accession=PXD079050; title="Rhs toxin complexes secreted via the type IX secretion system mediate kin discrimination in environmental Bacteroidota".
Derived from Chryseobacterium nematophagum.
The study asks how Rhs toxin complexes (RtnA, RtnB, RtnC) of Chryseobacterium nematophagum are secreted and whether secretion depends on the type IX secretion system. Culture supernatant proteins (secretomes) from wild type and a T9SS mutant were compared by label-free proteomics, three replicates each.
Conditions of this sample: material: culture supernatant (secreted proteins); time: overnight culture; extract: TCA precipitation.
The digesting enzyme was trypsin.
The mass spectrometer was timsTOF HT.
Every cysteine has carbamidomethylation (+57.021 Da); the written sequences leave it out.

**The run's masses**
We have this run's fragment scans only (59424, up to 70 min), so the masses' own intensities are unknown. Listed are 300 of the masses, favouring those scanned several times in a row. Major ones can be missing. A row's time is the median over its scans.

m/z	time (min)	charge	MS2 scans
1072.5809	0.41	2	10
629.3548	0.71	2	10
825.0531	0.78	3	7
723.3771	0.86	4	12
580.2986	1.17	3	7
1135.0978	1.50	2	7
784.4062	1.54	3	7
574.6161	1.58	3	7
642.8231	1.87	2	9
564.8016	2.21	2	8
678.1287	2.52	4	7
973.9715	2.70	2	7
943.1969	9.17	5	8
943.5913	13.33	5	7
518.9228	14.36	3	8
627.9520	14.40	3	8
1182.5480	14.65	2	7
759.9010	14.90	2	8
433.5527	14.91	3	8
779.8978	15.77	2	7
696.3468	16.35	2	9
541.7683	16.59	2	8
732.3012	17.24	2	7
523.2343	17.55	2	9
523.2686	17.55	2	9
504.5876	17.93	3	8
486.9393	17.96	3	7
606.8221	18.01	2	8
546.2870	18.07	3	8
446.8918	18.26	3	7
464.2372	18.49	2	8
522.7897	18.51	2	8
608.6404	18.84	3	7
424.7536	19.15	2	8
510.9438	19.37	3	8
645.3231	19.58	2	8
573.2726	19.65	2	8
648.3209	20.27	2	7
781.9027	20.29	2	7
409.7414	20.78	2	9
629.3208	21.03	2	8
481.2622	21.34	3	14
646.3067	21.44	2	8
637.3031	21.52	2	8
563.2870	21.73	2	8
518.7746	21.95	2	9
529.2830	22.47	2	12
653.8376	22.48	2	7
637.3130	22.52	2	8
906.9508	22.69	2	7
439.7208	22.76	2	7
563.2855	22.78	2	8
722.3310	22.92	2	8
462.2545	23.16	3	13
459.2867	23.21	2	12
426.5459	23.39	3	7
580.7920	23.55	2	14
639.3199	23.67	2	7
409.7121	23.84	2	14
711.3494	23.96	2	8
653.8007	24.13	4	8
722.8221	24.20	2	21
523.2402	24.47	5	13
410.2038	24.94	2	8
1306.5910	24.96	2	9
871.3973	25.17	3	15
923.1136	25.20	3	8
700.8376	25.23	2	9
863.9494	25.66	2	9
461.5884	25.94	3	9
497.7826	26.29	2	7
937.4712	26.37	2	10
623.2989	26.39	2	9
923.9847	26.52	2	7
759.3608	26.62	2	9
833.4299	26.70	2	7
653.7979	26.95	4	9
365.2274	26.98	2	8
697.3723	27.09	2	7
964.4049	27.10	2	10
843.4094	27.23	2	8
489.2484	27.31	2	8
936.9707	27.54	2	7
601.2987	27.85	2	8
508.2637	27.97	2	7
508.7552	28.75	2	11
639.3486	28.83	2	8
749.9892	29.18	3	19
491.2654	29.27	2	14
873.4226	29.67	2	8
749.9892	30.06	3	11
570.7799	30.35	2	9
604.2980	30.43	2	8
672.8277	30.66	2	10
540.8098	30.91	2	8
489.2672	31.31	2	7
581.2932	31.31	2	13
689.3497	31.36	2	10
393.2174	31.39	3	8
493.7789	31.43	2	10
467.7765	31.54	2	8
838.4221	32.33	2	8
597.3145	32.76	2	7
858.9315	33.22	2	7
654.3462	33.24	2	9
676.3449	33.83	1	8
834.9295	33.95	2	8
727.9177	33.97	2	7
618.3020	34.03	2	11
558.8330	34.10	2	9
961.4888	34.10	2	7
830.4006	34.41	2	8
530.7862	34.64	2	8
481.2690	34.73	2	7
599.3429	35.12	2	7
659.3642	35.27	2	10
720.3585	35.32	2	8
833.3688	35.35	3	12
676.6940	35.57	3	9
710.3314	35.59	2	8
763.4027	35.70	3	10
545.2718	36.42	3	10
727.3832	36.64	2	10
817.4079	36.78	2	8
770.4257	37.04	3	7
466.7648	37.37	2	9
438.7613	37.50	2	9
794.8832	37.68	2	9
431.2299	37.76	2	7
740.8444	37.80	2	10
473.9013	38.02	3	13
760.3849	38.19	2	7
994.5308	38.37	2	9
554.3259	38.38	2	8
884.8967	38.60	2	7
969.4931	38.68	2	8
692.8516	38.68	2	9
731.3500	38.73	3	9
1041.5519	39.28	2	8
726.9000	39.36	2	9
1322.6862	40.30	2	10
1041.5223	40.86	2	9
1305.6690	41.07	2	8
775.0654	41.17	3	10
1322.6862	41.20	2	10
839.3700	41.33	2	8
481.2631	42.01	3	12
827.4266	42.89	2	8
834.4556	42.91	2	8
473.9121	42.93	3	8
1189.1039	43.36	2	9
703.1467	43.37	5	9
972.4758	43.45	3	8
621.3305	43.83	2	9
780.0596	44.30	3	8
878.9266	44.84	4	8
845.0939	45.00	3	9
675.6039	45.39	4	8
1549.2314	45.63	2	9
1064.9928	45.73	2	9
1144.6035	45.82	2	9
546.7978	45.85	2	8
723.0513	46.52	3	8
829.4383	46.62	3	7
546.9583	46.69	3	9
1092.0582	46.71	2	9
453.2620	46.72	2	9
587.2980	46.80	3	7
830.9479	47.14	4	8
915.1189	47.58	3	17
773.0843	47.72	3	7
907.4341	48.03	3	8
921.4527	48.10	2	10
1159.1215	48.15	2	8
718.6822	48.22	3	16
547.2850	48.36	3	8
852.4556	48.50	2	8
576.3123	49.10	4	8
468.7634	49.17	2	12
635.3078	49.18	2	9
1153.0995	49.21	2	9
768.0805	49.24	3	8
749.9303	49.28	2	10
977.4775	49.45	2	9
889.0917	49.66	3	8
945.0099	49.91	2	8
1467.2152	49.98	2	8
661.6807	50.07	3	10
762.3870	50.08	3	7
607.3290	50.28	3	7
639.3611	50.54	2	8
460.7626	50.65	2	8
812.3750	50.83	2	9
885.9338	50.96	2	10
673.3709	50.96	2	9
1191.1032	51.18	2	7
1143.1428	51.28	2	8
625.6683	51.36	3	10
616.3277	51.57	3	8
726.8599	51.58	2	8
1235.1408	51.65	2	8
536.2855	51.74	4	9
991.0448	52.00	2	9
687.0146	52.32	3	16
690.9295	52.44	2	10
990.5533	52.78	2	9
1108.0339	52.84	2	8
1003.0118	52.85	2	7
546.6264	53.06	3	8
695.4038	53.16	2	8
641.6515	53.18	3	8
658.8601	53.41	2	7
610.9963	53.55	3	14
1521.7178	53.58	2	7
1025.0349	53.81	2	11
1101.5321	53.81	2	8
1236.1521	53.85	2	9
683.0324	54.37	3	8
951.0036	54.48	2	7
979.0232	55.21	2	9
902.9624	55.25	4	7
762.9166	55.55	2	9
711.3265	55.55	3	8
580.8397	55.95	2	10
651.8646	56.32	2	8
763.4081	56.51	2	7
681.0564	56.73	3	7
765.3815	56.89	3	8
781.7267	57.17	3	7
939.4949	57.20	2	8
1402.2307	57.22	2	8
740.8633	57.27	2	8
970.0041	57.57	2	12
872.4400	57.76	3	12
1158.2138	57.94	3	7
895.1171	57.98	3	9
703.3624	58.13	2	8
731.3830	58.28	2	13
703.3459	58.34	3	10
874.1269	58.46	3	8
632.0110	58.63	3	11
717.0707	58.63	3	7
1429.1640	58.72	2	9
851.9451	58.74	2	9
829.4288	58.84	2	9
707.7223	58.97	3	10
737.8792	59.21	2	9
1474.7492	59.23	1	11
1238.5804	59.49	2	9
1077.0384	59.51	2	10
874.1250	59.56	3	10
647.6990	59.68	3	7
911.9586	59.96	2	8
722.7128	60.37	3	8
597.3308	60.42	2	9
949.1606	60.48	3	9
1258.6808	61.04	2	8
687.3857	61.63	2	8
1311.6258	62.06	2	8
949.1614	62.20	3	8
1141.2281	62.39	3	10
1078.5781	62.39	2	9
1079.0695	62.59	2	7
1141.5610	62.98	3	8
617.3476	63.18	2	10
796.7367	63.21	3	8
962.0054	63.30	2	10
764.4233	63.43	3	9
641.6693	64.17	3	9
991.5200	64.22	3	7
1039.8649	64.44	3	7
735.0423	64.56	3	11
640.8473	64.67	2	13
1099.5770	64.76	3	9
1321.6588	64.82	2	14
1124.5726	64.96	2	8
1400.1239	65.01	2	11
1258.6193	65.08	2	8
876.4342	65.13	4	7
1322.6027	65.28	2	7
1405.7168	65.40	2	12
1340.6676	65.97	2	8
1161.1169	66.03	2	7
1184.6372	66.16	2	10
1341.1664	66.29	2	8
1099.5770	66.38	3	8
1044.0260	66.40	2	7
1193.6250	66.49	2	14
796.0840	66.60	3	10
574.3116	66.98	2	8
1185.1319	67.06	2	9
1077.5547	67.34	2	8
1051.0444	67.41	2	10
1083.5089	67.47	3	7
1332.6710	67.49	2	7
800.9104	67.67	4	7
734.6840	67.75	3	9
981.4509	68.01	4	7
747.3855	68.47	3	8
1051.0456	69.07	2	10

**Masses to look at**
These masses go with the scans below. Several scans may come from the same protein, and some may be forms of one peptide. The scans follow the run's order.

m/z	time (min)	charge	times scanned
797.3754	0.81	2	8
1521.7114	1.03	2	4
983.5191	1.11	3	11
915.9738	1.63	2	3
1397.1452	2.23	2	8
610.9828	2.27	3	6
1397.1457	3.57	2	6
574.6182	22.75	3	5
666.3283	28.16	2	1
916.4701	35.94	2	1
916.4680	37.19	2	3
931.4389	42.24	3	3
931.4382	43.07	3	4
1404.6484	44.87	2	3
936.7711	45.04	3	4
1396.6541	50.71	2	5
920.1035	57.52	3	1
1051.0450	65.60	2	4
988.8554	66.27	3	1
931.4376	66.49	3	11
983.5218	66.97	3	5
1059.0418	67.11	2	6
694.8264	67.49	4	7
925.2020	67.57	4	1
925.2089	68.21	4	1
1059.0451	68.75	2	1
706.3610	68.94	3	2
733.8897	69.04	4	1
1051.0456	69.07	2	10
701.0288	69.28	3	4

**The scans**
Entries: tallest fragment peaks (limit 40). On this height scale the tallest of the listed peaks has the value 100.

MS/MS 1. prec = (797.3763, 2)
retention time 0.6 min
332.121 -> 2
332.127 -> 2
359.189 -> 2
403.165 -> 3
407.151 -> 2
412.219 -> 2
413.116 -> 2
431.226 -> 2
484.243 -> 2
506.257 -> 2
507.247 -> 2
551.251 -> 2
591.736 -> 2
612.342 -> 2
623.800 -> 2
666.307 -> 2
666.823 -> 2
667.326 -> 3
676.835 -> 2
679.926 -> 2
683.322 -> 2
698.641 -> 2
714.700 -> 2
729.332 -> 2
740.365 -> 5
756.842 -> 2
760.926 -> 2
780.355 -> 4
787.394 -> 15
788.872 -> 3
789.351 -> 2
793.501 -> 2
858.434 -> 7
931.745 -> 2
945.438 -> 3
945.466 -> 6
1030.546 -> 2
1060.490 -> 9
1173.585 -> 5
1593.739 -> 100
Identified fragments: 787.394 y6; 858.434 y7; 945.466 y8; 1060.490 y9; 1173.585 y10; 332.127 b3-H2O; 403.165 b4-H2O; 789.351 b8-H2O; 788.872 p-NH3^2; 1593.739 p; 484.243 int(PEEK)
Possible sequences:
* DFSAIDSAPEEKER (prob. 0.90)
From: Elongation factor Tu (tuf, A0A3M7L765)

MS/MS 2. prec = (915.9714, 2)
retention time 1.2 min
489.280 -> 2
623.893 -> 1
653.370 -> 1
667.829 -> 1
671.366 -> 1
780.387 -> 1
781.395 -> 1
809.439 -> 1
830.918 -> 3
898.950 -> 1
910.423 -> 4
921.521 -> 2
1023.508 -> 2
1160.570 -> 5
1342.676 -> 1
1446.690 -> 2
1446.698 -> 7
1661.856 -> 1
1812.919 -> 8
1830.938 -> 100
Identified fragments: 489.280 y4; 781.395 y6; 910.423 y7; 1023.508 y8; 1160.570 y9; 1446.698 y12; 780.387 y13^2; 830.918 y14^2; 671.366 b7; 921.521 b9; 1342.676 b12; 653.370 b7-H2O; 1830.938 p
Possible sequences:
* GITINTAHIEYETVNR (prob. 0.99)
From: Elongation factor Tu (tuf, A0A3M7L765)

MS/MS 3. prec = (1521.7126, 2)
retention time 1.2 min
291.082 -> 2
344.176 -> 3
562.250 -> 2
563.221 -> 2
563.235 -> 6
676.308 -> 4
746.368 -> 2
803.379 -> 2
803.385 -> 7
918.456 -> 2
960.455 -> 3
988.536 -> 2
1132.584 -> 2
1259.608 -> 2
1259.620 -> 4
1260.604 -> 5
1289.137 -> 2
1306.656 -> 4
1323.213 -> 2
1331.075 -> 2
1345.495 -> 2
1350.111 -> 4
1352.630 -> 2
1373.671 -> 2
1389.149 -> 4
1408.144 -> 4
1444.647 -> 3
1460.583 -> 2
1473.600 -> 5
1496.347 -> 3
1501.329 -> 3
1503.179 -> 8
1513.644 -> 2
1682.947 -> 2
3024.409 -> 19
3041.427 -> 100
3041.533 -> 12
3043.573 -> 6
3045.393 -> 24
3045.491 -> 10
Identified fragments: 562.250 y5; 746.368 y7; 803.385 y8; 1260.604 y13; 1373.671 y14; 1473.600 b13
Possible sequences:
* DLLSTYEYDGDNSPVIQ[Deamidated]GSALGALNGDEK (prob. 0.40)
* DLLSTYEYDGDNSPVIQGSALGALNGDEK as its M+1 isotope (prob. 0.10)
From: Elongation factor Tu (tuf, A0A3M7L765), if the peptide is right

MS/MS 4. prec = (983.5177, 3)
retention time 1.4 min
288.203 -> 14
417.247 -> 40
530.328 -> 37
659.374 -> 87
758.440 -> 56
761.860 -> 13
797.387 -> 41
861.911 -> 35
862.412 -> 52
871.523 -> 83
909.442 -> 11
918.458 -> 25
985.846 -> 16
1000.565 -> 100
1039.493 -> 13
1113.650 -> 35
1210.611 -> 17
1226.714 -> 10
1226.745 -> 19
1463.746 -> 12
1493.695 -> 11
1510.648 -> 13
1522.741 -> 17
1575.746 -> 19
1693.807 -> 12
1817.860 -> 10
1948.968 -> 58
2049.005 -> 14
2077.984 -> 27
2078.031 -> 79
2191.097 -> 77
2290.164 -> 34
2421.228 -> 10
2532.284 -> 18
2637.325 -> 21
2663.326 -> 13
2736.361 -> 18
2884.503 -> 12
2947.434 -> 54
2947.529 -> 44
Identified fragments: 288.203 y2; 417.247 y3; 530.328 y4; 659.374 y5; 758.440 y6; 871.523 y7; 1000.565 y8; 1113.650 y9; 1226.745 y10; 2637.325 y22; 2736.361 y23; 1522.741 b13; 761.860 b13^2; 797.387 b14^2; 861.911 b15^2; 918.458 b16^2; 1948.968 b17; 2078.031 b18; 1039.493 b18^2; 2191.097 b19; 2290.164 b20; 2532.284 b22; 1575.746 b14-H2O; 1817.860 b16-H2O; 909.442 b16-H2O^2; 862.412 b15^2+i
Possible sequences:
* IVVFMNKVDM[Oxidation]VDDAELLELVELELR (prob. 0.60)
* IVVFM[Oxidation]NKVDMVDDAELLELVELELR (prob. 0.35)
From: Elongation factor Tu (tuf, A0A3M7L765)

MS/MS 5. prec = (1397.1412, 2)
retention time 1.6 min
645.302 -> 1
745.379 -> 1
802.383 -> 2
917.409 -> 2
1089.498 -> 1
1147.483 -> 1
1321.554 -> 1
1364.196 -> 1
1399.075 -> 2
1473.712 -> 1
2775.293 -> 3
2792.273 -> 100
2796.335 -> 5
Identified fragments: 802.383 y7; 917.409 y8; 1089.498 y10; 645.302 b7; 1147.483 b12; 2792.273 p
Possible sequences:
* NMVTGAAQMDGAILVCAATDGPM[Oxidation]PQTR as its M+1 isotope (prob. 0.20)
* NMVTGAAQ[Deamidated]MDGAILVCAATDGPM[Oxidation]PQTR (prob. 0.15)
From: Elongation factor Tu (tuf, A0A3M7L765), if the peptide is right

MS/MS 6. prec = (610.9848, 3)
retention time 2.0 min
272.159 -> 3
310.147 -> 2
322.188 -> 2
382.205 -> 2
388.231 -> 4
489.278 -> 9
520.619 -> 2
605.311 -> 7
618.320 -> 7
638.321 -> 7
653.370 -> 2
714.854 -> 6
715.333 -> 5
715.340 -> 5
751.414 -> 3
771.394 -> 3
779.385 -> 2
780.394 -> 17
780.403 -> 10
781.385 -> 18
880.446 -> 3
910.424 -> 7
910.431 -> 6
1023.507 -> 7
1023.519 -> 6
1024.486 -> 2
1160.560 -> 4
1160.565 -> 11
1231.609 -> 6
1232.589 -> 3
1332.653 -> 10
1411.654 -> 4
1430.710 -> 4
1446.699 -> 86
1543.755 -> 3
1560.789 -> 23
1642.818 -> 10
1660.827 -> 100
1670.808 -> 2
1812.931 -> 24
Same neutral mass as scan 2, at another charge. The peaks in common include scan 2's y4, y6, y7, y8, y9, y12 and y13^2.
Identified fragments: 388.231 y3; 489.278 y4; 618.320 y5; 781.385 y6; 910.424 y7; 1023.507 y8; 1160.565 y9; 1231.609 y10; 1332.653 y11; 1446.699 y12; 780.394 y13^2; 1660.827 y14; 272.159 b3; 714.854 y12-H2O^2; 715.340 y12-NH3^2; 771.394 y13-H2O^2; 1642.818 y14-H2O; 605.311 p-NH3^3; 322.188 int(AHI)
Possible sequences:
* GITINTAHIEYETVNR (prob. 0.99)
From: Elongation factor Tu (tuf, A0A3M7L765)

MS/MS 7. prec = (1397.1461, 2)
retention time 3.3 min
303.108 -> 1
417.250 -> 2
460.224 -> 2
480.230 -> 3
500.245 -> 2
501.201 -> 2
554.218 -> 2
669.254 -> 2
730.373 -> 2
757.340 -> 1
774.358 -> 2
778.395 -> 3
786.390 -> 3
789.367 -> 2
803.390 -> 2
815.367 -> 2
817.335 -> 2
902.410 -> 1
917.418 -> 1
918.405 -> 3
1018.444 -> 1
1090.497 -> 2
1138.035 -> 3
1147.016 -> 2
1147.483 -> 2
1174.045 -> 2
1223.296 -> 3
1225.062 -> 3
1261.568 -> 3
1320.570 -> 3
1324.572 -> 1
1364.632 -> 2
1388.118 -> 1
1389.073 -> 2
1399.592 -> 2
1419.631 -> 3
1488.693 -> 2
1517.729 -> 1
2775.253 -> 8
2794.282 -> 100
Identified fragments: 917.418 y8; 1018.444 y9; 1320.570 y12; 1419.631 y13; 1225.062 y24^2; 774.358 b8; 1261.568 b13; 1388.118 p-H2O^2
Possible sequences:
* NMVTGAAQ[Deamidated]MDGAILVCAATDGPM[Oxidation]PQTR (prob. 0.50)
* N[Deamidated]MVTGAAQMDGAILVCAATDGPM[Oxidation]PQTR (prob. 0.15)
* NMVTGAAQMDGAILVCAATDGPM[Oxidation]PQTR as its M+1 isotope (prob. 0.10)
From: Elongation factor Tu (tuf, A0A3M7L765), if the peptide is right

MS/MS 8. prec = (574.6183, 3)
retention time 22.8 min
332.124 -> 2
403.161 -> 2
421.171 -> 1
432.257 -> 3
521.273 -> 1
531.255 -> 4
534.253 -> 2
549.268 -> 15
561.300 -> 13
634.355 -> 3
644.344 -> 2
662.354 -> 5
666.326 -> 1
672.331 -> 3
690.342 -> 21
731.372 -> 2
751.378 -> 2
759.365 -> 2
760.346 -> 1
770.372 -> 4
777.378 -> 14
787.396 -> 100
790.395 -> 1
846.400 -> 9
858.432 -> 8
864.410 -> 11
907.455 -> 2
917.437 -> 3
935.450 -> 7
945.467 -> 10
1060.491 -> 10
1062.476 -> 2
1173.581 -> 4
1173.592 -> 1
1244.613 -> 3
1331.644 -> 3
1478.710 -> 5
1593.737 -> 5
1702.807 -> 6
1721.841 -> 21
Against scan 1, the neutral mass is about 128.10 Da heavier. Shared peaks include scan 1's y6, y7, y8, y9 and y10.
Identified fragments: 432.257 y3; 561.300 y4; 690.342 y5; 787.396 y6; 858.432 y7; 945.467 y8; 1060.491 y9; 1173.581 y10; 1244.613 y11; 1331.644 y12; 666.326 y12^2; 1478.710 y13; 1593.737 y14; 549.268 b5; 662.354 b6; 777.378 b7; 864.410 b8; 935.450 b9; 672.331 y5-H2O; 770.372 y6-NH3; 531.255 b5-H2O; 644.344 b6-H2O; 759.365 b7-H2O; 760.346 b7-NH3; 846.400 b8-H2O; 917.437 b9-H2O; 521.273 a5; 634.355 a6; 907.455 a9; 1721.841 p; 421.171 int(DFSA)
Possible sequences:
* KDFSAIDSAPEEKER (prob. 0.99)
From: Elongation factor Tu (tuf, A0A3M7L765)

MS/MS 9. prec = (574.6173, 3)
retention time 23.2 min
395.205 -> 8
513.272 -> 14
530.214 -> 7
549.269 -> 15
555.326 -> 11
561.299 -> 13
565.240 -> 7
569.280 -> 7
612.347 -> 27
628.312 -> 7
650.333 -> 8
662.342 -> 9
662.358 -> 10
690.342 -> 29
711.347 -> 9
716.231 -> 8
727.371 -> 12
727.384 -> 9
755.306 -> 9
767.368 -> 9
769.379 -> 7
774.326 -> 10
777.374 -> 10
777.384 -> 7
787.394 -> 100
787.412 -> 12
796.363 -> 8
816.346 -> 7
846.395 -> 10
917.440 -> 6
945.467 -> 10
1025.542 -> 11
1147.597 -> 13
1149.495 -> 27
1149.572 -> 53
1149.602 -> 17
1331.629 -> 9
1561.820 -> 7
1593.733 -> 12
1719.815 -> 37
The same precursor as scan 8 and at about the same time. The peaks in common include that scan's b6, b7, y4, y5, y6, y8, y12 and y14.
Identified fragments: 561.299 y4; 690.342 y5; 787.394 y6; 945.467 y8; 1331.629 y12; 1593.733 y14; 549.269 b5; 662.358 b6; 777.374 b7; 769.379 y6-H2O; 846.395 b8-H2O; 917.440 b9-H2O
Possible sequences:
* KDFSAIDSAPEEKER (prob. 0.99)
From: Elongation factor Tu (tuf, A0A3M7L765)

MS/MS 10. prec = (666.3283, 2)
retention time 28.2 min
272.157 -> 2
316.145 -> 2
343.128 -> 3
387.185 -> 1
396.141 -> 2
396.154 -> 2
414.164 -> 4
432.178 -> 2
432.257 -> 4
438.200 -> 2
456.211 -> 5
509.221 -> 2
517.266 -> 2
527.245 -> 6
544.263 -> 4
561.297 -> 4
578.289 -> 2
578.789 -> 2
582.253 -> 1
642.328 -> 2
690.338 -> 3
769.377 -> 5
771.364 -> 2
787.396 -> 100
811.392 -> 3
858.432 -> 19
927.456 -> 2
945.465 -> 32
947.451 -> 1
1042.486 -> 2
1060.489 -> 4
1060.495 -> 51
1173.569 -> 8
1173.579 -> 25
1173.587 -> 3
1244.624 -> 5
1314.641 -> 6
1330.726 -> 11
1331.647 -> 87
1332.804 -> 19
Against scan 1, the neutral mass is about 262.10 Da lighter. The peaks in common include scan 1's y6, y7, y8, y9 and y10.
Identified fragments: 432.257 y3; 561.297 y4; 690.338 y5; 787.396 y6; 858.432 y7; 945.465 y8; 1060.489 y9; 1173.579 y10; 1244.624 y11; 272.157 b3; 387.185 b4; 771.364 b8; 544.263 y4-NH3; 769.377 y6-H2O; 927.456 y8-H2O; 1042.486 y9-H2O; 578.289 y10-H2O^2; 578.789 y10-NH3^2; 456.211 b5-H2O; 527.245 b6-H2O; 1331.647 p
Possible sequences:
* SAIDSAPEEKER (prob. 0.99)
From: Elongation factor Tu (tuf, A0A3M7L765)

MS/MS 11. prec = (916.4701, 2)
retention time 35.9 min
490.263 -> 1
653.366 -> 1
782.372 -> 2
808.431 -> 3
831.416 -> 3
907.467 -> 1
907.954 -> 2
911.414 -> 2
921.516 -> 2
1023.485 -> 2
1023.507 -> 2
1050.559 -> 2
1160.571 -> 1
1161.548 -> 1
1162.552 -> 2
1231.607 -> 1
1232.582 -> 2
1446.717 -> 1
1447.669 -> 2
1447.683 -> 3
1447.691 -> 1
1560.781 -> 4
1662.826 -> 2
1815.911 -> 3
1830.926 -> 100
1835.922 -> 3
Against scan 6, this peptide measures about 0.99 Da heavier. Moved by the same mass: that scan's y4 to 490.263, y6 to 782.372, y7 to 911.414, y9 to 1161.548, y10 to 1232.582.
Identified fragments: 490.263 y4; 782.372 y6; 911.414 y7; 1161.548 y9; 1232.582 y10; 1447.683 y12; 1560.781 y13; 831.416 y14^2; 808.431 b8; 921.516 b9; 1050.559 b10; 653.366 b7-H2O; 907.467 p-H2O^2; 907.954 p-NH3^2; 1162.552 y9+i
Possible sequences:
* GITINTAHIEYETVN[Deamidated]R (prob. 0.95)
From: Elongation factor Tu (tuf, A0A3M7L765)

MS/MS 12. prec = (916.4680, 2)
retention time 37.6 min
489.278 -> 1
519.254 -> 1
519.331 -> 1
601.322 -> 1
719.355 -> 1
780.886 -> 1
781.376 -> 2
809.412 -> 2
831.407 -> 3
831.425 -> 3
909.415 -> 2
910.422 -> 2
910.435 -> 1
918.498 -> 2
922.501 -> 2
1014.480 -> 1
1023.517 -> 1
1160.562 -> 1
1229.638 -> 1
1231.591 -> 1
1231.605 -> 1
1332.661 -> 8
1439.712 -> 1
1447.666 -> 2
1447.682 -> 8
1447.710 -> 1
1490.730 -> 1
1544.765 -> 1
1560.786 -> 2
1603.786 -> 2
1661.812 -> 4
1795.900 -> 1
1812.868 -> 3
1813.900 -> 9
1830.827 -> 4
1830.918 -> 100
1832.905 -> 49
Same precursor as scan 11, but 2 min later. A modification may sit on another residue here, which would move the fragments between the two sites. Recurring here: that scan's y12, y13 and y14^2.
Identified fragments: 489.278 y4; 781.376 y6; 910.422 y7; 1023.517 y8; 1160.562 y9; 1231.605 y10; 1332.661 y11; 1447.682 y12; 1560.786 y13; 780.886 y13^2; 1661.812 y14; 831.407 y14^2; 601.322 b6; 809.412 b8; 922.501 b9
Possible sequences:
* GITIN[Deamidated]TAHIEYETVNR (prob. 0.99)
From: Elongation factor Tu (tuf, A0A3M7L765)

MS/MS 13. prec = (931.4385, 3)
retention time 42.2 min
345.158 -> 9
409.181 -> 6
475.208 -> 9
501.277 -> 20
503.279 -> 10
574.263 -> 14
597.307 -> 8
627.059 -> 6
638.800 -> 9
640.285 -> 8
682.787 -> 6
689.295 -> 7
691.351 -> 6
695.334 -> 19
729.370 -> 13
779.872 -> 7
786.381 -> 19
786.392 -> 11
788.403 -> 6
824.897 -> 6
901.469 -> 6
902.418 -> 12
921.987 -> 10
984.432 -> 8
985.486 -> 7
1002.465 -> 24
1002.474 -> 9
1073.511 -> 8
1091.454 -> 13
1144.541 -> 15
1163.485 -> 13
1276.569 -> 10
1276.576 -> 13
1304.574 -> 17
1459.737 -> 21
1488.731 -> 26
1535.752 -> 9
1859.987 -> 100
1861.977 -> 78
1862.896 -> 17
Identified fragments: 501.277 y4; 729.370 y6; 786.392 y7; 1002.465 y9; 1073.511 y10; 1144.541 y11; 1304.574 y12; 345.158 b3; 574.263 b6; 1163.485 b12; 1276.569 b13; 1488.731 b15
Possible sequences:
* NMVTGAAQM[Oxidation]DGAILVCAATDGPMPQTR (prob. 0.90)
From: Elongation factor Tu (tuf, A0A3M7L765)

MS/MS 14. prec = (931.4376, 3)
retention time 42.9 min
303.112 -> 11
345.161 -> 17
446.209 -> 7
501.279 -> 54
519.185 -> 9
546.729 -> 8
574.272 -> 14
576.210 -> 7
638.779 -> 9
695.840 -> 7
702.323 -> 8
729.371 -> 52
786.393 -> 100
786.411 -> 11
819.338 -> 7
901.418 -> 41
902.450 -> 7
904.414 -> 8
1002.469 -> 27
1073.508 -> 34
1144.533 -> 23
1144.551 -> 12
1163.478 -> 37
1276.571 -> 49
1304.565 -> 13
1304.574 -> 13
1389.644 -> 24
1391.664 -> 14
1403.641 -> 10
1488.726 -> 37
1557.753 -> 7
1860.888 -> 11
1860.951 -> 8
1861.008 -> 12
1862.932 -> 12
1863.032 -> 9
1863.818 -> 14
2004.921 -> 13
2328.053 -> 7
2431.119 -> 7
The same precursor as scan 13. Recurring here: that scan's b15, y4, y6, y7, y9, y10, y11 and y12.
Identified fragments: 501.279 y4; 729.371 y6; 786.393 y7; 901.418 y8; 1002.469 y9; 1073.508 y10; 1144.533 y11; 1304.574 y12; 1403.641 y13; 702.323 y13^2; 345.161 b3; 446.209 b4; 574.272 b6; 1163.478 b12; 1276.571 b13; 1389.644 b14; 1488.726 b15; 2431.119 y24-NH3; 303.112 int(CAA)
Possible sequences:
* NMVTGAAQM[Oxidation]DGAILVCAATDGPMPQTR (prob. 0.99)
From: Elongation factor Tu (tuf, A0A3M7L765)

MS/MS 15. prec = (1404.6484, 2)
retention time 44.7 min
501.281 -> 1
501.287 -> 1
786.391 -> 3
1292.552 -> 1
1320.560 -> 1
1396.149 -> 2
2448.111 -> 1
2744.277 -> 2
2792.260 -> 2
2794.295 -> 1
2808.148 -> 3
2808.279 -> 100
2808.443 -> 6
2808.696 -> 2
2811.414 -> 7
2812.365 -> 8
Relative to scan 13, the neutral mass is about 15.99 Da heavier. Shared peaks include that scan's y4 and y7. Moved by the same mass: that scan's b13 to 1292.552.
Identified fragments: 501.281 y4; 786.391 y7; 2448.111 y24; 1292.552 b13; 1396.149 p-NH3^2; 2808.279 p
Possible sequences:
* NM[Oxidation]VTGAAQM[Oxidation]DGAILVCAATDGPMPQTR (prob. 0.55)
From: Elongation factor Tu (tuf, A0A3M7L765), if the peptide is right

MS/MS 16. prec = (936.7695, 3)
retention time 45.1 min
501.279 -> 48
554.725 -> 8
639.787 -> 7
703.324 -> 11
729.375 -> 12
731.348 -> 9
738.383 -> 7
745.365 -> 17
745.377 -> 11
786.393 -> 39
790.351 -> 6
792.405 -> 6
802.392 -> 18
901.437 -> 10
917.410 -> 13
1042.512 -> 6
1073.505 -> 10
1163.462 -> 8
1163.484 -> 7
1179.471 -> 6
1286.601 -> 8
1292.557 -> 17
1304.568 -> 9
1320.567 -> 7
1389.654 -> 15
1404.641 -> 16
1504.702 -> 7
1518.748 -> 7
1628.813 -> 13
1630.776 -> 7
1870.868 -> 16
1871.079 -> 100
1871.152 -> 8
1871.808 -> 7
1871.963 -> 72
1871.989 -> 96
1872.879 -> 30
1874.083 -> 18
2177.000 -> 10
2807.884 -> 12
Compared with scan 13, this peptide measures about 15.99 Da heavier. Shared peaks include that scan's y4, y6, y7, y10 and y12. Shifted by that mass: that scan's b12 to 1179.471, b13 to 1292.557, b15 to 1504.702.
Identified fragments: 501.279 y4; 729.375 y6; 786.393 y7; 901.437 y8; 1073.505 y10; 1304.568 y12; 1872.879 y18; 1179.471 b12; 1292.557 b13; 1504.702 b15; 2177.000 b22; 1404.641 p^2
Possible sequences:
* NM[Oxidation]VTGAAQM[Oxidation]DGAILVCAATDGPMPQTR (prob. 0.85)
From: Elongation factor Tu (tuf, A0A3M7L765)

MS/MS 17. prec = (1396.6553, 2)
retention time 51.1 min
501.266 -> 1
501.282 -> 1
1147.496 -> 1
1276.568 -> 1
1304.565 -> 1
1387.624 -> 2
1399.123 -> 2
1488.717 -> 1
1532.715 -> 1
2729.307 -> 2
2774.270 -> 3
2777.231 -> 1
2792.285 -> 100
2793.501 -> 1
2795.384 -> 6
Identified fragments: 501.282 y4; 1304.565 y12; 1276.568 b13; 1488.717 b15; 1387.624 p-H2O^2; 2792.285 p
Possible sequences:
* NMVTGAAQM[Oxidation]DGAILVCAATDGPMPQTR (prob. 0.30)
* NM[Oxidation]VTGAAQMDGAILVCAATDGPMPQTR (prob. 0.25)
From: Elongation factor Tu (tuf, A0A3M7L765), if the peptide is right

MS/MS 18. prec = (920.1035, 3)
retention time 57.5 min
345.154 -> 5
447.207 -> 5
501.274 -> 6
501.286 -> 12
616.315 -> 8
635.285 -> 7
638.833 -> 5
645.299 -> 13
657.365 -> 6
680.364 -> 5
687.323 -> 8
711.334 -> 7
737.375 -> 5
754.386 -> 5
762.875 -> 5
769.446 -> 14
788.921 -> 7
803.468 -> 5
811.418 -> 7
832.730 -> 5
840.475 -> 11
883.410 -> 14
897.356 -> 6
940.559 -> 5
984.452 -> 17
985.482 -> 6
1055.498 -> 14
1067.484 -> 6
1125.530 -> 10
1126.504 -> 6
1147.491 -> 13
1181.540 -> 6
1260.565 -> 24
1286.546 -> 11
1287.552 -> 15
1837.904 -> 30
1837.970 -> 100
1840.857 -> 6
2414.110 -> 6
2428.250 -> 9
Identified fragments: 501.274 y4; 883.410 y8; 984.452 y9; 1055.498 y10; 1126.504 y11; 1286.546 y12; 2414.110 y24; 345.154 b3; 645.299 b7; 1147.491 b12; 1260.565 b13; 1287.552 y12+i
Possible sequences:
* NMVTGAAQMDGAILVCAATD[Dehydrated]GPMPQTR (prob. 0.35)
From: Elongation factor Tu (tuf, A0A3M7L765), if the peptide is right

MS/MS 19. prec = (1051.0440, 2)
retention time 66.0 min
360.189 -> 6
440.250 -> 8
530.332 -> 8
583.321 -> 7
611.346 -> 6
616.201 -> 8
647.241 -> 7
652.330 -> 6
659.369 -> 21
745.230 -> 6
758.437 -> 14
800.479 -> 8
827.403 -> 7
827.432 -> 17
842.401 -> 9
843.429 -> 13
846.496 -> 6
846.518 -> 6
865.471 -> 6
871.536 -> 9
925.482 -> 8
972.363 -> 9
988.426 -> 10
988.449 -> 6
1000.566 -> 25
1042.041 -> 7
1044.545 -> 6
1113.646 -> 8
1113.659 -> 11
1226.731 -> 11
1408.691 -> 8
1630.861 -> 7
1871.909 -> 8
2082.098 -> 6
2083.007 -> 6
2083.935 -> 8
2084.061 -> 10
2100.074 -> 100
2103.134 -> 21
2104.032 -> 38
Identified fragments: 530.332 y4; 659.369 y5; 758.437 y6; 1000.566 y8; 1113.646 y9; 1226.731 y10; 988.426 b9; 1042.041 p-H2O^2
Possible sequences:
* VDMVDDAELLELVELELR (prob. 0.90)
From: Elongation factor Tu (tuf, A0A3M7L765)

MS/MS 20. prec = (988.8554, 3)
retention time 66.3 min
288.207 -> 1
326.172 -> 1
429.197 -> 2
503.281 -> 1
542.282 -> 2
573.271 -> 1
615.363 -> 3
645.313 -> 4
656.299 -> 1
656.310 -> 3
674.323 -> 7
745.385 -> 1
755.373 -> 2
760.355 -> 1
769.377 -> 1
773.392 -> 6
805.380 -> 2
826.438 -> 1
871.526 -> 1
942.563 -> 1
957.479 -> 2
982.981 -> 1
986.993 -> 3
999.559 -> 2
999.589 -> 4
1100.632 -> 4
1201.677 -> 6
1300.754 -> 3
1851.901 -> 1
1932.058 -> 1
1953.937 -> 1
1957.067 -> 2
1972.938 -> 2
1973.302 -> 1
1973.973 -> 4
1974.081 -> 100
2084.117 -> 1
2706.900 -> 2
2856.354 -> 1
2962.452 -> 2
Identified fragments: 288.207 y2; 871.526 y7; 805.380 b14^2; 1851.901 b16; 982.981 b17^2
Possible sequences:
* IVVFM[Oxidation]NKVDM[Oxidation]VDDAELLELVELELR (prob. 0.60)
From: Elongation factor Tu (tuf, A0A3M7L765), if the peptide is right
Probable second peptide in the scan: VACETLVTTGQVVLAGEVK, charge 2, m/z 987.54; its peaks: 503.281 y5; 674.323 b6; 773.392 b7; 942.563 y9; 999.589 y10; 1100.632 y11; 1201.677 y12; 1300.754 y13

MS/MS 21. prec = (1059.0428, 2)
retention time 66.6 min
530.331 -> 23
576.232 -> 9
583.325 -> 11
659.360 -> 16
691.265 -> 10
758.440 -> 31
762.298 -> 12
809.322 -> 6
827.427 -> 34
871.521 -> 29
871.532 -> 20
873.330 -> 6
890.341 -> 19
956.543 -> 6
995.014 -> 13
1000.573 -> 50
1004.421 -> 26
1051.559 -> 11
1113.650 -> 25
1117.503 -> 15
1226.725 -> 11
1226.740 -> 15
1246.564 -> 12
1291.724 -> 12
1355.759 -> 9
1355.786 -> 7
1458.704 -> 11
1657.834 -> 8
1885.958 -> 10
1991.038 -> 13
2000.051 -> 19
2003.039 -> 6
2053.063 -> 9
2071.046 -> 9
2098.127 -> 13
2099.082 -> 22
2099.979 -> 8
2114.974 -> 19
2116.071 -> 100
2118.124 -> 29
Against scan 19, the neutral mass is about 16.00 Da heavier. Recurring here: that scan's y4, y5, y6, y8, y9 and y10. Shifted by that mass: scan 19's b9 to 1004.421.
Identified fragments: 530.331 y4; 659.360 y5; 758.440 y6; 871.521 y7; 1000.573 y8; 1113.650 y9; 1226.740 y10; 1355.786 y11; 576.232 b5; 691.265 b6; 762.298 b7; 1004.421 b9; 1117.503 b10; 1246.564 b11; 1458.704 b13; 1885.958 y16-NH3; 873.330 b8-H2O
Possible sequences:
* VDM[Oxidation]VDDAELLELVELELR (prob. 0.99)
From: Elongation factor Tu (tuf, A0A3M7L765)

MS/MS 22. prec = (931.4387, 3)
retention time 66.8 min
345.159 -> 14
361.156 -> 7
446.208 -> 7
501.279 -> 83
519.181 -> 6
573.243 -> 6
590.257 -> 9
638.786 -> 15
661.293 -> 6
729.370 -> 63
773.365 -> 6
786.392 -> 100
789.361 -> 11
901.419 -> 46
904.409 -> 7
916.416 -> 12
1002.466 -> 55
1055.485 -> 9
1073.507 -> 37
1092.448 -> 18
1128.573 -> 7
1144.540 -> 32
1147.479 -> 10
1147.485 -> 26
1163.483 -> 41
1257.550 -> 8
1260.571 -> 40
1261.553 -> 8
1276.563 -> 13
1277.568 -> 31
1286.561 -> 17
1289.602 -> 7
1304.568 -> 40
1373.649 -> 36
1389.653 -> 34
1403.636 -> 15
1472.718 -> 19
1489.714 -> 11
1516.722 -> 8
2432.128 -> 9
Same precursor as scan 13, but 25 min later. A modification may sit on another residue here, which would move the fragments between the two sites. Recurring here: that scan's b13, y4, y6, y7, y9, y10, y11 and y12.
Identified fragments: 501.279 y4; 729.370 y6; 786.392 y7; 901.419 y8; 1002.466 y9; 1073.507 y10; 1144.540 y11; 1304.568 y12; 1403.636 y13; 1516.722 y14; 2432.128 y24; 361.156 b3; 590.257 b6; 661.293 b7; 789.361 b8; 1092.448 b11; 1163.483 b12; 1276.563 b13; 1389.653 b14; 1055.485 y10-H2O; 1286.561 y12-H2O
Possible sequences:
* NM[Oxidation]VTGAAQMDGAILVCAATDGPMPQTR (prob. 0.80)
* NMVTGAAQM[Oxidation]DGAILVCAATDGPMPQTR (prob. 0.20)
From: Elongation factor Tu (tuf, A0A3M7L765)

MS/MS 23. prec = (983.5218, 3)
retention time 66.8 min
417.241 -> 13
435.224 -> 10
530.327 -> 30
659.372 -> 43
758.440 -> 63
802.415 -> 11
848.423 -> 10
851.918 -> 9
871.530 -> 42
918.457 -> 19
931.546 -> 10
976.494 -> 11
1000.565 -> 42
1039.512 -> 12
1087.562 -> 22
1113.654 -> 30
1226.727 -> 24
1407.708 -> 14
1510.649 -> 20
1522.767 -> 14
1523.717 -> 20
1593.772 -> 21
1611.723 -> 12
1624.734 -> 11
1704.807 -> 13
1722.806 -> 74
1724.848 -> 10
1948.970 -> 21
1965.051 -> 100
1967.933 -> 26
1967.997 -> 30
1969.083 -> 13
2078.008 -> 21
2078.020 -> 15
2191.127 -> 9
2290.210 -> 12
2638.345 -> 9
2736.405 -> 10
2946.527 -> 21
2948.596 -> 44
Compared with scan 21, the neutral mass is about 831.47 Da heavier. Shared peaks include scan 21's y4, y5, y6, y7, y8, y9 and y10. Shifted by that mass: that scan's b5 to 1407.708 (b12 here), b7 to 1593.772 (b14 here), b10 to 1948.970 (b17 here), b11 to 2078.020 (b18 here), b13 to 2290.210 (b20 here).
Identified fragments: 417.241 y3; 530.327 y4; 659.372 y5; 758.440 y6; 871.530 y7; 1000.565 y8; 1113.654 y9; 1226.727 y10; 2736.405 y23; 931.546 b8; 1407.708 b12; 1593.772 b14; 1722.806 b15; 918.457 b16^2; 1948.970 b17; 2078.020 b18; 1039.512 b18^2; 2191.127 b19; 2290.210 b20; 1704.807 b15-H2O; 1087.562 b19-NH3^2
Possible sequences:
* IVVFMNKVDM[Oxidation]VDDAELLELVELELR (prob. 0.95)
* IVVFM[Oxidation]NKVDMVDDAELLELVELELR (prob. 0.05)
From: Elongation factor Tu (tuf, A0A3M7L765)

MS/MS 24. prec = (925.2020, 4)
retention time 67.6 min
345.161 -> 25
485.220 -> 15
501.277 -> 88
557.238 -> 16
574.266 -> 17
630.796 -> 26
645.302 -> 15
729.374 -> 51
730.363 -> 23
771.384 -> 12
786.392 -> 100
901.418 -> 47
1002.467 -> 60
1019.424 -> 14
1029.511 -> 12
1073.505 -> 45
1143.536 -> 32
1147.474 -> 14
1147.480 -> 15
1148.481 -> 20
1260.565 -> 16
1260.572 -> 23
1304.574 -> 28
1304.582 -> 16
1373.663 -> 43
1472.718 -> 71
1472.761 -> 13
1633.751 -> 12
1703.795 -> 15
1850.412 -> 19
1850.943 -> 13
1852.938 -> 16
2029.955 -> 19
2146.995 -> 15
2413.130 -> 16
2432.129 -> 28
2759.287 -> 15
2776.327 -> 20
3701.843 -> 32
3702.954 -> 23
Identified fragments: 345.161 b3; 574.266 b6; 645.302 b7; 1019.424 b10; 1147.480 b12; 1260.572 b13; 1373.663 b14; 1472.718 b15; 1703.795 b17; 2776.327 y25-H2O; 485.220 b5-H2O; 557.238 b6-NH3; 1148.481 b12+i
Possible sequences:
* NMVTGAAQMDGAILVCAATDGPMPQTREHILLCR (prob. 0.90)
From: Elongation factor Tu (tuf, A0A3M7L765)

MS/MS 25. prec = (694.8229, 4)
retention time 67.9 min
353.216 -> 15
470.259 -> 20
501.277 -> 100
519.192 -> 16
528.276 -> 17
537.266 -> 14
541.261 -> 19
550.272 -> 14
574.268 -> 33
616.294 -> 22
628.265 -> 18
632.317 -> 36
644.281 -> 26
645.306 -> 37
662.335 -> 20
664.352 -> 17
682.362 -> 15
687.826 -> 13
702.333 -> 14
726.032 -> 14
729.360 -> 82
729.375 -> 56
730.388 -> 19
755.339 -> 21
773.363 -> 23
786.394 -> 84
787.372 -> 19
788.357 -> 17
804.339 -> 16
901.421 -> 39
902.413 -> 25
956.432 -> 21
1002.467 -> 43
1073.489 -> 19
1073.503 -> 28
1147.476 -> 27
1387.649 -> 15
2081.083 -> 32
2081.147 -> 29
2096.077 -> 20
Relative to scan 14, this peptide measures about 16.03 Da lighter. The peaks in common include that scan's b6, y4, y6, y7, y8, y9, y10 and y13^2.
Identified fragments: 501.277 y4; 632.317 y5; 729.375 y6; 786.394 y7; 901.421 y8; 1002.467 y9; 1073.503 y10; 537.266 y10^2; 702.333 y13^2; 574.268 b6; 645.306 b7; 773.363 b8; 1147.476 b12; 644.281 y12-NH3^2; 628.265 b7-NH3; 755.339 b8-H2O
Possible sequences:
* NMVTGAAQMDGAILVCAATDGPMPQTR (prob. 0.90)
From: Elongation factor Tu (tuf, A0A3M7L765)

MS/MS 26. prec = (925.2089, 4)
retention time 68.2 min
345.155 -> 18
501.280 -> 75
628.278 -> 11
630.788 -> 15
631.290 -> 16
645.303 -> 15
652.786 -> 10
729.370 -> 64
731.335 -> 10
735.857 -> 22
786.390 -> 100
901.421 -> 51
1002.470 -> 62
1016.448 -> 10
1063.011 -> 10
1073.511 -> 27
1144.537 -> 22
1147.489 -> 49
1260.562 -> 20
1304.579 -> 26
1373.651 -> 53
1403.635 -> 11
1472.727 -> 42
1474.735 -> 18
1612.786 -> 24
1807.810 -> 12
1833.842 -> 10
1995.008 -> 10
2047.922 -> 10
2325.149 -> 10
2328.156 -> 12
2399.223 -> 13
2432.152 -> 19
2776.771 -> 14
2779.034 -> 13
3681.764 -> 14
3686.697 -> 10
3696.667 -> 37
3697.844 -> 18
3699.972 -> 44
Same precursor as scan 24. The peaks in common include scan 24's b3, b7, b12, b13, b14 and b15.
Identified fragments: 1995.008 y17; 2325.149 y20; 345.155 b3; 645.303 b7; 1147.489 b12; 1260.562 b13; 1373.651 b14; 1472.727 b15; 2047.922 b21; 628.278 b7-NH3
Possible sequences:
* NMVTGAAQMDGAILVCAATDGPMPQTREHILLCR (prob. 0.60)
From: Elongation factor Tu (tuf, A0A3M7L765), if the peptide is right

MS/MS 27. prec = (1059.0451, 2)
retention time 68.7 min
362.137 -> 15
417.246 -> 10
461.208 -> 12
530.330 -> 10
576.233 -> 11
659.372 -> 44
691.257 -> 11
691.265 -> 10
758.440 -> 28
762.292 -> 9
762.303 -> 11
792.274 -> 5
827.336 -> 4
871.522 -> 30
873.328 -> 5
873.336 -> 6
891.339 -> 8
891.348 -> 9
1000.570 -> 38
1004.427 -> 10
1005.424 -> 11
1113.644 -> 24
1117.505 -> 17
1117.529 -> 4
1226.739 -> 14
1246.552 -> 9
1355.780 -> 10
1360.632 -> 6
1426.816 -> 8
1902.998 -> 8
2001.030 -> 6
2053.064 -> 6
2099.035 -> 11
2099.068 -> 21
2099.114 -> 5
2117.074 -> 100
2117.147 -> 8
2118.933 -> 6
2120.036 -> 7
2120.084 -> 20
Same precursor as scan 21, but 2 min later. Recurring here: scan 21's y4, y5, y6, y7, y8, y9, y10 and y11.
Identified fragments: 417.246 y3; 530.330 y4; 659.372 y5; 758.440 y6; 871.522 y7; 1000.570 y8; 1113.644 y9; 1226.739 y10; 1355.780 y11; 1426.816 y12; 1902.998 y16; 362.137 b3; 461.208 b4; 576.233 b5; 691.257 b6; 762.292 b7; 891.339 b8; 1004.427 b9; 1117.505 b10; 1246.552 b11; 827.336 b8-CH4SO; 873.328 b8-H2O; 2117.074 p; 1005.424 b9+i
Possible sequences:
* VDM[Oxidation]VDDAELLELVELELR (prob. 0.99)
From: Elongation factor Tu (tuf, A0A3M7L765)

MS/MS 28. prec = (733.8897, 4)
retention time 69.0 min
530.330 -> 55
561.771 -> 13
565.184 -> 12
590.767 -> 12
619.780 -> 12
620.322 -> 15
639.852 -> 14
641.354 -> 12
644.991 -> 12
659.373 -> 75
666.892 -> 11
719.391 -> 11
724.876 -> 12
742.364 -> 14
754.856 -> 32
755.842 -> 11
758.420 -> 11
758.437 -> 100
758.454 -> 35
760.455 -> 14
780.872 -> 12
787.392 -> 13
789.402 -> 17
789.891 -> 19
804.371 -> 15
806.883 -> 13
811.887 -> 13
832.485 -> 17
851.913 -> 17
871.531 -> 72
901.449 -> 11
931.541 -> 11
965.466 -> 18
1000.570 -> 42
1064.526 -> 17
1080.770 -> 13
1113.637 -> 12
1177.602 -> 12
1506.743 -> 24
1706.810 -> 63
Against scan 23, this peptide measures about 16.01 Da lighter. The peaks in common include scan 23's b8, y4, y5, y6, y7, y8 and y9. Shifted by that mass: that scan's b15 to 1706.810.
Identified fragments: 530.330 y4; 659.373 y5; 758.437 y6; 871.531 y7; 1000.570 y8; 1113.637 y9; 832.485 b7; 931.541 b8; 1177.602 b10; 1506.743 b13; 789.402 b14^2; 1706.810 b15; 641.354 y5-H2O; 780.872 b14-NH3^2; 901.449 b16-H2O^2
Possible sequences:
* IVVFMNKVDMVDDAELLELVELELR (prob. 0.99)
From: Elongation factor Tu (tuf, A0A3M7L765)

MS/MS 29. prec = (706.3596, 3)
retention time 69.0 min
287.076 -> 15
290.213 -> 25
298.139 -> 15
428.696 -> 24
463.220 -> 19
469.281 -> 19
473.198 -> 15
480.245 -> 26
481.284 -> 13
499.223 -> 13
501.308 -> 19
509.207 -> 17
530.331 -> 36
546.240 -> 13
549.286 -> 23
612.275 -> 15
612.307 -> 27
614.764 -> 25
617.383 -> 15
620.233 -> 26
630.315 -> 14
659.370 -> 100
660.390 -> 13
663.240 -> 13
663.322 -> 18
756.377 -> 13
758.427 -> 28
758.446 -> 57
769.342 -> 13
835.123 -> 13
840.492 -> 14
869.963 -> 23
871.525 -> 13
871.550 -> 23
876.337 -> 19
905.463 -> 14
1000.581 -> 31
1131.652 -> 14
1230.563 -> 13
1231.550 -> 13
Same neutral mass as scan 21, at another charge, but 2 min later. The peaks in common include scan 21's y4, y5, y6, y7 and y8.
Identified fragments: 530.331 y4; 659.370 y5; 758.446 y6; 871.525 y7; 1000.581 y8; 869.963 y15-NH3^2; 298.139 b3-CH4SO
Possible sequences:
* VDM[Oxidation]VDDAELLELVELELR (prob. 0.90)
From: Elongation factor Tu (tuf, A0A3M7L765)

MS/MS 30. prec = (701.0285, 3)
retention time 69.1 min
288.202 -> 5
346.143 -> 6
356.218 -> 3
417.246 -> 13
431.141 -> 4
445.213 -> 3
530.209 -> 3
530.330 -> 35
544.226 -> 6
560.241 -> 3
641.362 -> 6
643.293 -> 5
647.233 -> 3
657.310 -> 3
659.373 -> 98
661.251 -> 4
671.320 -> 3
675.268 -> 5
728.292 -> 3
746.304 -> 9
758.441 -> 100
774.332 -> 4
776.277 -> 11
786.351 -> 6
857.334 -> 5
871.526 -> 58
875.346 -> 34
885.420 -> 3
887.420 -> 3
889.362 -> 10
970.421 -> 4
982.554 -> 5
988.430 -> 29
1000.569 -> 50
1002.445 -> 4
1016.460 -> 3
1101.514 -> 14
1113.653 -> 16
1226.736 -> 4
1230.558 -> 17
Same neutral mass as scan 19, at another charge, but 3 min later. The peaks in common include scan 19's b9, y4, y5, y6, y8, y9 and y10.
Identified fragments: 288.202 y2; 417.246 y3; 530.330 y4; 659.373 y5; 758.441 y6; 871.526 y7; 1000.569 y8; 1113.653 y9; 1226.736 y10; 346.143 b3; 445.213 b4; 560.241 b5; 675.268 b6; 746.304 b7; 875.346 b8; 988.430 b9; 1101.514 b10; 1230.558 b11; 641.362 y5-H2O; 982.554 y8-H2O; 728.292 b7-H2O; 857.334 b8-H2O; 970.421 b9-H2O; 356.218 int(ELL); 431.141 int(DDAE)
Possible sequences:
* VDMVDDAELLELVELELR (prob. 0.99)
From: Elongation factor Tu (tuf, A0A3M7L765)

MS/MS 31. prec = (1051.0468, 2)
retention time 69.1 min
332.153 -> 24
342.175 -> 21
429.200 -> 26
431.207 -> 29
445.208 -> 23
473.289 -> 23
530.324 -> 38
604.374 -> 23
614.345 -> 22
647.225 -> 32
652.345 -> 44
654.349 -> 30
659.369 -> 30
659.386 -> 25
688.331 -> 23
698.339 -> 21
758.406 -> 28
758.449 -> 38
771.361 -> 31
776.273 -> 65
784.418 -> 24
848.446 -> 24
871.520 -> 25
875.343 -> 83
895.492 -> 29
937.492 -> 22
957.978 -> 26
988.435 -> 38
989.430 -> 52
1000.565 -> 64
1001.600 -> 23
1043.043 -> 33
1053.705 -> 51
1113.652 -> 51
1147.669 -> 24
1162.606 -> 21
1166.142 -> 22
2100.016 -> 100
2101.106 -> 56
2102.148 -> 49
The same precursor as scan 19, but 3 min later. Recurring here: that scan's b9, y4, y5, y6, y8 and y9.
Identified fragments: 530.324 y4; 659.369 y5; 758.449 y6; 871.520 y7; 1000.565 y8; 1113.652 y9; 445.208 b4; 875.343 b8; 988.435 b9; 429.200 int(DAEL)
Possible sequences:
* VDMVDDAELLELVELELR (prob. 0.90)
From: Elongation factor Tu (tuf, A0A3M7L765)

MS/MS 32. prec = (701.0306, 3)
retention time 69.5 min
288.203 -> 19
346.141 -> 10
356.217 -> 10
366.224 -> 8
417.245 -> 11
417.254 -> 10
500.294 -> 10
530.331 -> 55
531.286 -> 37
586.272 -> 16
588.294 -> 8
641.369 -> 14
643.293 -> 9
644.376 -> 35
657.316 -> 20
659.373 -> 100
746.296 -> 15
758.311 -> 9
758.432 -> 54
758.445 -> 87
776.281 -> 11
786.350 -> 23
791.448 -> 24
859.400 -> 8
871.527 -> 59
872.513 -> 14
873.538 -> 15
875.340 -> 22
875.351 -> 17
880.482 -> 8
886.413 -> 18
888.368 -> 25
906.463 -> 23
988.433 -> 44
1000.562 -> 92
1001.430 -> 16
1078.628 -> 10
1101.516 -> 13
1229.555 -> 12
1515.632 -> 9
Same neutral mass as scan 19, at another charge, but 4 min later. Shared peaks include scan 19's b9, y4, y5, y6 and y8.
Identified fragments: 288.203 y2; 417.245 y3; 530.331 y4; 659.373 y5; 758.445 y6; 871.527 y7; 1000.562 y8; 346.141 b3; 746.296 b7; 875.340 b8; 988.433 b9; 1101.516 b10; 641.369 y5-H2O; 356.217 int(ELL)
Possible sequences:
* VDMVDDAELLELVELELR (prob. 0.99)
From: Elongation factor Tu (tuf, A0A3M7L765)

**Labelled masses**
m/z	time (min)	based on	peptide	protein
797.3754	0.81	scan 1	DFSAIDSAPEEKER	tuf
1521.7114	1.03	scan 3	DLLSTYEYDGDNSPVIQ[Deamidated]GSALGALNGDEK (only a guess)	tuf, if the peptide is right
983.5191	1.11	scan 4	IVVFMNKVDM[Oxidation]VDDAELLELVELELR (site uncertain)	tuf
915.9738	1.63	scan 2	GITINTAHIEYETVNR	tuf
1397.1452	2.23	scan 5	NMVTGAAQMDGAILVCAATDGPM[Oxidation]PQTR as its M+1 isotope (only a guess)	tuf, if the peptide is right
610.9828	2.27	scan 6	GITINTAHIEYETVNR	tuf
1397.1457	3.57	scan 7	NMVTGAAQ[Deamidated]MDGAILVCAATDGPM[Oxidation]PQTR (only a guess)	tuf, if the peptide is right
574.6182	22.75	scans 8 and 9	KDFSAIDSAPEEKER	tuf
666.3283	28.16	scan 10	SAIDSAPEEKER	tuf
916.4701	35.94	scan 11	GITINTAHIEYETVN[Deamidated]R	tuf
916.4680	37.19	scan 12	GITIN[Deamidated]TAHIEYETVNR	tuf
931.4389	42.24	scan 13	NMVTGAAQM[Oxidation]DGAILVCAATDGPMPQTR	tuf
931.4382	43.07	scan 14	NMVTGAAQM[Oxidation]DGAILVCAATDGPMPQTR	tuf
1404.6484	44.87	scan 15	NM[Oxidation]VTGAAQM[Oxidation]DGAILVCAATDGPMPQTR (uncertain)	tuf, if the peptide is right
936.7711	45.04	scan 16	NM[Oxidation]VTGAAQM[Oxidation]DGAILVCAATDGPMPQTR	tuf
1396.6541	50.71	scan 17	NMVTGAAQM[Oxidation]DGAILVCAATDGPMPQTR (only a guess)	tuf, if the peptide is right
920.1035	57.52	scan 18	NMVTGAAQMDGAILVCAATD[Dehydrated]GPMPQTR (only a guess)	tuf, if the peptide is right
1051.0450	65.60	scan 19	VDMVDDAELLELVELELR	tuf
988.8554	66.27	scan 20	IVVFM[Oxidation]NKVDM[Oxidation]VDDAELLELVELELR (uncertain)	tuf, if the peptide is right
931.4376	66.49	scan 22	NM[Oxidation]VTGAAQMDGAILVCAATDGPMPQTR (site uncertain)	tuf
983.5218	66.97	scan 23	IVVFMNKVDM[Oxidation]VDDAELLELVELELR (site uncertain)	tuf
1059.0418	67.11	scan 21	VDM[Oxidation]VDDAELLELVELELR	tuf
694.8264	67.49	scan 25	NMVTGAAQMDGAILVCAATDGPMPQTR	tuf
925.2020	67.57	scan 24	NMVTGAAQMDGAILVCAATDGPMPQTREHILLCR	tuf
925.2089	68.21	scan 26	NMVTGAAQMDGAILVCAATDGPMPQTREHILLCR (uncertain)	tuf, if the peptide is right
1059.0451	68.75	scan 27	VDM[Oxidation]VDDAELLELVELELR	tuf
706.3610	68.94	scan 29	VDM[Oxidation]VDDAELLELVELELR	tuf
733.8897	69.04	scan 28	IVVFMNKVDMVDDAELLELVELELR	tuf
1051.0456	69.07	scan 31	VDMVDDAELLELVELELR	tuf
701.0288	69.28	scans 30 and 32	VDMVDDAELLELVELELR	tuf

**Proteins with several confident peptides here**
- Scans 1, 2, 4, 6, 8, 9, 10, 11, 12, 13, 14, 16, 19, 21, 22, 23, 24, 25, 27, 28, 29, 30, 31 and 32: 8 peptides of Elongation factor Tu (tuf, A0A3M7L765). These scans cover residues 45-75, 91-124 and 131-155 of its 395 residues. Scans 3, 5, 7, 15, 17, 18, 20 and 26 may belong here too.